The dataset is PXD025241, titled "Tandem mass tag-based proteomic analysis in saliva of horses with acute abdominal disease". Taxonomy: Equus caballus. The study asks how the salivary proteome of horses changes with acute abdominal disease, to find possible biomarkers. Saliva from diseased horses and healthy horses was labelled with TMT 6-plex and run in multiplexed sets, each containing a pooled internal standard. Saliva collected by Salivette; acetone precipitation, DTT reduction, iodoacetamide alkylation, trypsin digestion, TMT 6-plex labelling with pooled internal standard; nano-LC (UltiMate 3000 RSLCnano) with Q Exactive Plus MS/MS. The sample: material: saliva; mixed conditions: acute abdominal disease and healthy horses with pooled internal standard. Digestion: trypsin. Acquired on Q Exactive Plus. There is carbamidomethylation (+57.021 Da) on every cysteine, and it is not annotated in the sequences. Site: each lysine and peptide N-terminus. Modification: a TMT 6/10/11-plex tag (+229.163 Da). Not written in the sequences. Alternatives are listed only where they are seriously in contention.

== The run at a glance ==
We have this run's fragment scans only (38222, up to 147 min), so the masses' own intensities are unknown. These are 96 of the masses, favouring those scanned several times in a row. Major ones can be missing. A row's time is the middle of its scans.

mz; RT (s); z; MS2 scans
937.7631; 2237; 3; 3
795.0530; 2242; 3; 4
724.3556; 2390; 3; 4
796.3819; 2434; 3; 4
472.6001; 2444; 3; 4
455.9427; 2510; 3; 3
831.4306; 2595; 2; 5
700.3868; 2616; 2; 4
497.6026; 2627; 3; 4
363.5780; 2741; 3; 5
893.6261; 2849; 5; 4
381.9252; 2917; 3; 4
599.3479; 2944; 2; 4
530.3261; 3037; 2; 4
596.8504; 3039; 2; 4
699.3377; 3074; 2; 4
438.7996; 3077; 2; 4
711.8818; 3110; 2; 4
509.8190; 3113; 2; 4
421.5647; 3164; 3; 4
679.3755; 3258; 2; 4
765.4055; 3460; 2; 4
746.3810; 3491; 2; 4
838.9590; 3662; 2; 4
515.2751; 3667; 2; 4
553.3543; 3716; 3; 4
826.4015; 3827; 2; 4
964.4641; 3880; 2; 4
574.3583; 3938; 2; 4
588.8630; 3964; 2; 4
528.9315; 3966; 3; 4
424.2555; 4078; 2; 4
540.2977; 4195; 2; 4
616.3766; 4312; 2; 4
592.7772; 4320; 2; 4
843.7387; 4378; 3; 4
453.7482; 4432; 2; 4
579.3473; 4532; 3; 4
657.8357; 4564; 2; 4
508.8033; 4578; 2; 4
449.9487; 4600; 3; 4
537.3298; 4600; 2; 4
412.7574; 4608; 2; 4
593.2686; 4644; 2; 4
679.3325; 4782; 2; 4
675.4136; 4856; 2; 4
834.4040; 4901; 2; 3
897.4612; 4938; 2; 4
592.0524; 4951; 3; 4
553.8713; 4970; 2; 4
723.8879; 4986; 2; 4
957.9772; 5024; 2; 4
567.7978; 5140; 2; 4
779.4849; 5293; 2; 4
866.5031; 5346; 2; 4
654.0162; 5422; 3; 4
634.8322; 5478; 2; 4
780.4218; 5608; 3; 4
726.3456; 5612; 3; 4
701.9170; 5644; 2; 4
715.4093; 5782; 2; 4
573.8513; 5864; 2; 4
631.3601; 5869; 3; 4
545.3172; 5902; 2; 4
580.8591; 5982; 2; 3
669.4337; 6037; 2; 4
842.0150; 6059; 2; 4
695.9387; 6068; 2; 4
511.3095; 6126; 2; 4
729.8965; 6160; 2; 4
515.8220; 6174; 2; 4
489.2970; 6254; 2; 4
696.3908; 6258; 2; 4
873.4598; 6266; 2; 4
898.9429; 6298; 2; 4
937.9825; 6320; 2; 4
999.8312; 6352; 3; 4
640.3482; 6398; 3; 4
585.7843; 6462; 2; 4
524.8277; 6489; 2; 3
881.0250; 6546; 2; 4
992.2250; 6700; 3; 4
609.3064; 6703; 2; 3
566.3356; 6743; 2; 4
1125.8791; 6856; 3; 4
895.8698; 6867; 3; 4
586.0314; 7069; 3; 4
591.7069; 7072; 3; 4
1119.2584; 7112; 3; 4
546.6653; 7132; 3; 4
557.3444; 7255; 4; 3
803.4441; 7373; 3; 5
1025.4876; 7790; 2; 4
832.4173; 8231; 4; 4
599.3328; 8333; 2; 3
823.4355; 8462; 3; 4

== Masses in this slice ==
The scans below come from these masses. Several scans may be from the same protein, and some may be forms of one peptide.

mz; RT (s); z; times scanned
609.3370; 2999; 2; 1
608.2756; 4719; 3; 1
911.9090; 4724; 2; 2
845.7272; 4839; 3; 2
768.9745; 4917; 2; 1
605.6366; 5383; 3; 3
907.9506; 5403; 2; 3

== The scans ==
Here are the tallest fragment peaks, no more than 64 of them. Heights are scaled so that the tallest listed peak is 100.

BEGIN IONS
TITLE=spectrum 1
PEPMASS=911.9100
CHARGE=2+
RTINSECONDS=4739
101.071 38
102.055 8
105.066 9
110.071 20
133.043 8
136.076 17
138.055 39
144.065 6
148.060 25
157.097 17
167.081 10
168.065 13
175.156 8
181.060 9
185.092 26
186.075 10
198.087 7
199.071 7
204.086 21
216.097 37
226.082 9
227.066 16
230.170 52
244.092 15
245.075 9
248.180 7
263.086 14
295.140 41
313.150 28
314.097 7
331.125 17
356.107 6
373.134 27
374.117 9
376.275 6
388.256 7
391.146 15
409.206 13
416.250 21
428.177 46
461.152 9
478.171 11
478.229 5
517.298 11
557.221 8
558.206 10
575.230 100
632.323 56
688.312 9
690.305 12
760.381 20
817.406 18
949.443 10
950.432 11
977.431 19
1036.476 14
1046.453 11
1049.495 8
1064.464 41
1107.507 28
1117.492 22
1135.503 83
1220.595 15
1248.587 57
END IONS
Best candidate: WTDQGCSALPSQDE
Reliability: very high, 99%
Other possibilities: none found
Source protein: Polymeric immunoglobulin receptor (PIGR, A0A9L0T780)
Assigned peaks: imm(Q) at 101.071, imm(E) at 102.055, imm(C(cam)) at 133.043, y_1 at 148.060, internal PS-CO at 157.097, internal PS-H2O at 167.081, internal PS at 185.092, internal SQ-H2O at 198.087, internal SQ at 216.097, tag ion at 230.170, internal DQ at 244.092, y_2-H2O at 245.075, y_2 at 263.086, internal PSQ-H2O at 295.140, internal PSQ at 313.150, internal SQD at 331.125, y_3-H2O at 373.134, y_3-NH3 at 374.117, a_1 at 388.256, y_3 at 391.146, b_1 at 416.250, internal PSQD at 428.177, y_4-NH3 at 461.152, y_4 at 478.171, b_2 at 517.298, y_5-H2O at 557.221, y_5-NH3 at 558.206, y_5 at 575.230, b_3 at 632.323, y_6 at 688.312, b_4 at 760.381, b_5 at 817.406, a_6 at 949.443, b_6 at 977.431, a_7 at 1036.476, b_7-H2O at 1046.453, b_7 at 1064.464, a_8 at 1107.507, b_8-H2O at 1117.492, b_8 at 1135.503, a_9 at 1220.595, b_9 at 1248.587

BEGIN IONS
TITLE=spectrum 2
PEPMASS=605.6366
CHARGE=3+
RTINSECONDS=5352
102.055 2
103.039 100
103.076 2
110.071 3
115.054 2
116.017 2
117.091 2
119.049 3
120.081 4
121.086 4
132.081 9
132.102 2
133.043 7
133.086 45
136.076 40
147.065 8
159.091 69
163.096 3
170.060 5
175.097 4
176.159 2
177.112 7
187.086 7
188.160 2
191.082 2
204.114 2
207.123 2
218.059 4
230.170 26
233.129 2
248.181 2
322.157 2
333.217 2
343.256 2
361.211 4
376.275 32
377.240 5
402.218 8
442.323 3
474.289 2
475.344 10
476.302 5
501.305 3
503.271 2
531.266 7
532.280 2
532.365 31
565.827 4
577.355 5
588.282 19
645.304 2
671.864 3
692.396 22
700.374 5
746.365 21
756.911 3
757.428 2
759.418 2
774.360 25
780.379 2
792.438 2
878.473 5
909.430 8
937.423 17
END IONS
Best candidate: GDEGWYWCGVK
Reliability: very high, 99%
Other possibilities: none found
Source protein: Polymeric immunoglobulin receptor (PIGR, A0A9L0T780)
Assigned peaks: imm(E) at 102.055, imm(C(cam)) at 133.043, imm(Y) at 136.076, imm(W) at 159.091, internal CG at 218.059, tag ion at 230.170, y_1 at 376.275, b_2 at 402.218, y_2 at 475.344, a_3 at 503.271, y_3 at 532.365, b_4 at 588.282, y_4 at 692.396, a_5 at 746.365, b_5 at 774.360, y_5 at 878.473, a_6 at 909.430, b_6 at 937.423

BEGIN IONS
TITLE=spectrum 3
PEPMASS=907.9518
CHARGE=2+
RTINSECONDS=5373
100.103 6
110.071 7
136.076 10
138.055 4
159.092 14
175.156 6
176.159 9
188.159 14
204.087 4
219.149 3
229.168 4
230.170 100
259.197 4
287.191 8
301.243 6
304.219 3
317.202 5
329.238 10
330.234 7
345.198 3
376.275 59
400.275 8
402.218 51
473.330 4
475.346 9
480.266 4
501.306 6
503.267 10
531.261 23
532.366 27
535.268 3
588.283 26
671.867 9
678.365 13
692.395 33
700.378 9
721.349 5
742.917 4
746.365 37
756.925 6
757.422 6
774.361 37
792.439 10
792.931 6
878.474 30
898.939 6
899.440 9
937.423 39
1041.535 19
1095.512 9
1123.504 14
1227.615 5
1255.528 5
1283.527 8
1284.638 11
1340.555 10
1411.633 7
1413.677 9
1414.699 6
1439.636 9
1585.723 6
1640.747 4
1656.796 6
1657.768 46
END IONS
Same neutral mass as scan 2, in a different charge state and at about the same time. The peaks in common include that scan's b_4, b_5, b_6, y_1, y_2, y_3, y_4 and y_5.
Best candidate: GDEGWYWCGVK
Reliability: very high, 99%
Other possibilities: none found
Source protein: Polymeric immunoglobulin receptor (PIGR, A0A9L0T780)
Assigned peaks: imm(Y) at 136.076, imm(W) at 159.092, tag ion at 230.170, a_1 at 259.197, b_1 at 287.191, y_1 at 376.275, b_2 at 402.218, y_2 at 475.346, a_3 at 503.267, b_3 at 531.261, y_3 at 532.366, b_4 at 588.283, y_4 at 692.395, a_5 at 746.365, b_5 at 774.361, y_5 at 878.474, precursor-H2O²⁺ at 898.939, precursor-NH3²⁺ at 899.440, b_6 at 937.423, y_6 at 1041.535, a_7 at 1095.512, b_7 at 1123.504, y_7 at 1227.615, b_8 at 1283.527, y_8 at 1284.638, b_9 at 1340.555, y_9 at 1413.677

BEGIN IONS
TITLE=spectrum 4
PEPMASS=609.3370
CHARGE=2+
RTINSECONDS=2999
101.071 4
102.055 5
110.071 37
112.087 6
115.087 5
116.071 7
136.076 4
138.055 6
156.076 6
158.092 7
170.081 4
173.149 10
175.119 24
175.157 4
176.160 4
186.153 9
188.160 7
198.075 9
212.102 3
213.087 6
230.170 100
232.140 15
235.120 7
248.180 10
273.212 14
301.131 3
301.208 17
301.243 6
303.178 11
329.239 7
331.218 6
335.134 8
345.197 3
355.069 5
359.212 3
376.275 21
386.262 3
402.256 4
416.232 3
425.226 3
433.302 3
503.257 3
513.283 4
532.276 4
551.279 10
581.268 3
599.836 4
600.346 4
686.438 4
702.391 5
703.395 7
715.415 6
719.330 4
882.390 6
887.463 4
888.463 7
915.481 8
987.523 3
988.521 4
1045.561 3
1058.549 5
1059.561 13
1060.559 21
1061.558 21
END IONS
Best candidate: TAIAEAEQR
Reliability: moderate, 65%
Other possibilities: none found
Assigned peaks: imm(Q) at 101.071, imm(E) at 102.055, imm(R-NH3) at 112.087, y_1-NH3 at 158.092, y_1 at 175.119, tag ion at 230.170, y_2 at 303.178, b_1 at 331.218, b_2 at 402.256, y_4 at 503.257, b_5 at 715.415, y_8 at 887.463

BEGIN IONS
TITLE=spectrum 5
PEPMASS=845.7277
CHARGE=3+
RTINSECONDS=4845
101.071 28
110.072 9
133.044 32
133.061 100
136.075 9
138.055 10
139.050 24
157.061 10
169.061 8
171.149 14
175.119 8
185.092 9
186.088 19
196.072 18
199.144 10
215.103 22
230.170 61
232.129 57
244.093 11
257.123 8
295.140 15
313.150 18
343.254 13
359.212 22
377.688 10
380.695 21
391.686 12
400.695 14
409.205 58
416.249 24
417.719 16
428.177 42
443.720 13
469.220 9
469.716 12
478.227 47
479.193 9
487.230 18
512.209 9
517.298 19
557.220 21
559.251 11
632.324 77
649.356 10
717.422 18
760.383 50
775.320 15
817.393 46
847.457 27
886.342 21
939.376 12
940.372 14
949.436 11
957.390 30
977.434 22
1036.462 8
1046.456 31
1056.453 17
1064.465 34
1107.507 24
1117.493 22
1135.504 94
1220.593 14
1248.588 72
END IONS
Relative to scan 1, the neutral mass is about 712.36 Da heavier. Shared peaks include that scan's b_1, b_2, b_3, b_4, b_6, b_7, b_8 and b_9.
Best candidate: WTDQGCSALPSQDEGSGQAVVN
Reliability: very high, 99%
Other possibilities: none found
Source protein: Polymeric immunoglobulin receptor (PIGR, A0A9L0T780)
Assigned peaks: imm(Q) at 101.071, imm(C(cam)) at 133.044, y_1 at 133.061, internal VV-CO at 171.149, internal PS at 185.092, internal QG at 186.088, internal VV at 199.144, y_2-NH3 at 215.103, tag ion at 230.170, y_2 at 232.129, internal DQ at 244.093, internal GQA at 257.123, internal PSQ-H2O at 295.140, internal PSQ at 313.150, b_1 at 416.249, internal PSQD at 428.177, b_2 at 517.298, internal PSQDE at 557.220, b_3 at 632.324, b_4 at 760.383, a_6 at 949.436, b_6 at 977.434, b_7-H2O at 1046.456, b_7 at 1064.465, a_8 at 1107.507, b_8-H2O at 1117.493, b_8 at 1135.504, a_9 at 1220.593, b_9 at 1248.588

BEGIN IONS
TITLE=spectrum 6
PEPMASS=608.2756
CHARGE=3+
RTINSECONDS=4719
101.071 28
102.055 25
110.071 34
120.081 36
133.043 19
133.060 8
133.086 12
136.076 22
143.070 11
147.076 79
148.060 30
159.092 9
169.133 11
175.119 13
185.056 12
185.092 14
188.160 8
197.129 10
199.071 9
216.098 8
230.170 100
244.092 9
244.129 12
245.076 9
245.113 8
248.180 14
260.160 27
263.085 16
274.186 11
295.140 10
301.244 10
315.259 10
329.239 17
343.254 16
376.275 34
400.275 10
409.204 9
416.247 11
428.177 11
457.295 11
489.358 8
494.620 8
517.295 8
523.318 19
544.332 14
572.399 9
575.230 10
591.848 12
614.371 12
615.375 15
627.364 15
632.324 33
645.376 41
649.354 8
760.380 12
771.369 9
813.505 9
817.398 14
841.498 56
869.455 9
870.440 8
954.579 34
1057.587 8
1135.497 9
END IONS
The same neutral mass as scan 1, in a different charge state and at about the same time. Recurring here: that scan's b_2, b_3, b_4, b_5, b_8, y_1, y_2 and y_5.
Best candidate: WTDQGCSALPSQDE
Reliability: high, 90%
Other possibilities: none found
Source protein: Polymeric immunoglobulin receptor (PIGR, A0A9L0T780)
Assigned peaks: imm(Q) at 101.071, imm(E) at 102.055, imm(C(cam)) at 133.043, y_1 at 148.060, imm(W) at 159.092, tag ion at 230.170, y_2-H2O at 245.076, y_2 at 263.085, b_1 at 416.247, b_2 at 517.295, y_5 at 575.230, b_3 at 632.324, b_4 at 760.380, b_5 at 817.398, b_8 at 1135.497

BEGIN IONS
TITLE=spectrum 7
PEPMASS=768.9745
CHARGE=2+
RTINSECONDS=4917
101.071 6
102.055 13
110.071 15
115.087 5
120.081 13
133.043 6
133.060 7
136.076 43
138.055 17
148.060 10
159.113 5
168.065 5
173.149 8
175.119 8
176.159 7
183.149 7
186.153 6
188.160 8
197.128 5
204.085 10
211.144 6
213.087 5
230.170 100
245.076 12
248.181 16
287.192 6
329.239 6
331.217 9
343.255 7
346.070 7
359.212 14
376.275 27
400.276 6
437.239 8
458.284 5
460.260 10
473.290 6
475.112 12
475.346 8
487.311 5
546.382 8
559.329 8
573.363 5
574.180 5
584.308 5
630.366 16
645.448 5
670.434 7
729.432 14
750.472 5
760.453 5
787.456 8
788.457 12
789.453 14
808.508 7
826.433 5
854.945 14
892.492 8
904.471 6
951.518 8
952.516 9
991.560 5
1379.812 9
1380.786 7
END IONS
Best candidate: ETVAVYVAVK
Reliability: very high, 99%
Other possibilities: none found
Source protein: Polymeric immunoglobulin receptor (PIGR, A0A9L0T780)
Assigned peaks: imm(E) at 102.055, imm(Y) at 136.076, tag ion at 230.170, a_1 at 331.217, b_1 at 359.212, y_1 at 376.275, b_2 at 460.260, y_2 at 475.346, y_3 at 546.382, b_3 at 559.329, b_4 at 630.366, y_4 at 645.448, b_5 at 729.432, precursor-NH3²⁺ at 760.453, y_5 at 808.508, b_6 at 892.492, b_7 at 991.560

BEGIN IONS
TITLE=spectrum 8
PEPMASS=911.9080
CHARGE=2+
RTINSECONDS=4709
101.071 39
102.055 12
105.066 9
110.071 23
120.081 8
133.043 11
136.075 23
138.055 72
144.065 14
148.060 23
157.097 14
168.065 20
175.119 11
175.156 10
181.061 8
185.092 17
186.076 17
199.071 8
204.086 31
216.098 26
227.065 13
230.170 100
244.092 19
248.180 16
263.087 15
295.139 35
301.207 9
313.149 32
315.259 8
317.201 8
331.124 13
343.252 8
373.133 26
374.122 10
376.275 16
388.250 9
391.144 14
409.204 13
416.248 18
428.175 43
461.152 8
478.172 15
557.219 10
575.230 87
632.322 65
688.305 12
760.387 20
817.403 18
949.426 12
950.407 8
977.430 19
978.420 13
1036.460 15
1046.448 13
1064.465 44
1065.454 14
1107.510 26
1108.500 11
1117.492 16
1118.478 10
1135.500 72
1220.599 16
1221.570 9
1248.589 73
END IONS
The same neutral mass as scan 6, at another charge and at about the same time. The peaks in common include scan 6's b_1, b_3, b_4, b_5, b_8, y_1, y_2 and y_5.
Best candidate: WTDQGCSALPSQDE
Reliability: very high, 99%
Other possibilities: none found
Source protein: Polymeric immunoglobulin receptor (PIGR, A0A9L0T780)
Assigned peaks: imm(Q) at 101.071, imm(E) at 102.055, imm(C(cam)) at 133.043, y_1 at 148.060, internal PS-CO at 157.097, internal PS at 185.092, internal SQ at 216.098, tag ion at 230.170, internal DQ at 244.092, y_2 at 263.087, internal PSQ-H2O at 295.139, internal PSQ at 313.149, internal SQD at 331.124, y_3-H2O at 373.133, y_3-NH3 at 374.122, a_1 at 388.250, y_3 at 391.144, b_1 at 416.248, internal PSQD at 428.175, y_4-NH3 at 461.152, y_4 at 478.172, y_5-H2O at 557.219, y_5 at 575.230, b_3 at 632.322, y_6 at 688.305, b_4 at 760.387, b_5 at 817.403, b_6 at 977.430, b_7-H2O at 1046.448, b_7 at 1064.465, a_8 at 1107.510, b_8-H2O at 1117.492, b_8-NH3 at 1118.478, b_8 at 1135.500, a_9 at 1220.599, b_9 at 1248.589

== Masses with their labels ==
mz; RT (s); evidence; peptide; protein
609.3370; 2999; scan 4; TAIAEAEQR (uncertain); -
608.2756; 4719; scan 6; WTDQGCSALPSQDE; PIGR
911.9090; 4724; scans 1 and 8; WTDQGCSALPSQDE; PIGR
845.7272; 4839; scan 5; WTDQGCSALPSQDEGSGQAVVN; PIGR
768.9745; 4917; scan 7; ETVAVYVAVK; PIGR
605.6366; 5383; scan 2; GDEGWYWCGVK; PIGR
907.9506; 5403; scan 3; GDEGWYWCGVK; PIGR

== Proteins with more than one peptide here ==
- Scans 1, 2, 3, 5, 6, 7 and 8: 4 peptides of Polymeric immunoglobulin receptor (PIGR, A0A9L0T780). These scans cover residues 600-621, 639-649 and 656-665 of its 862 residues.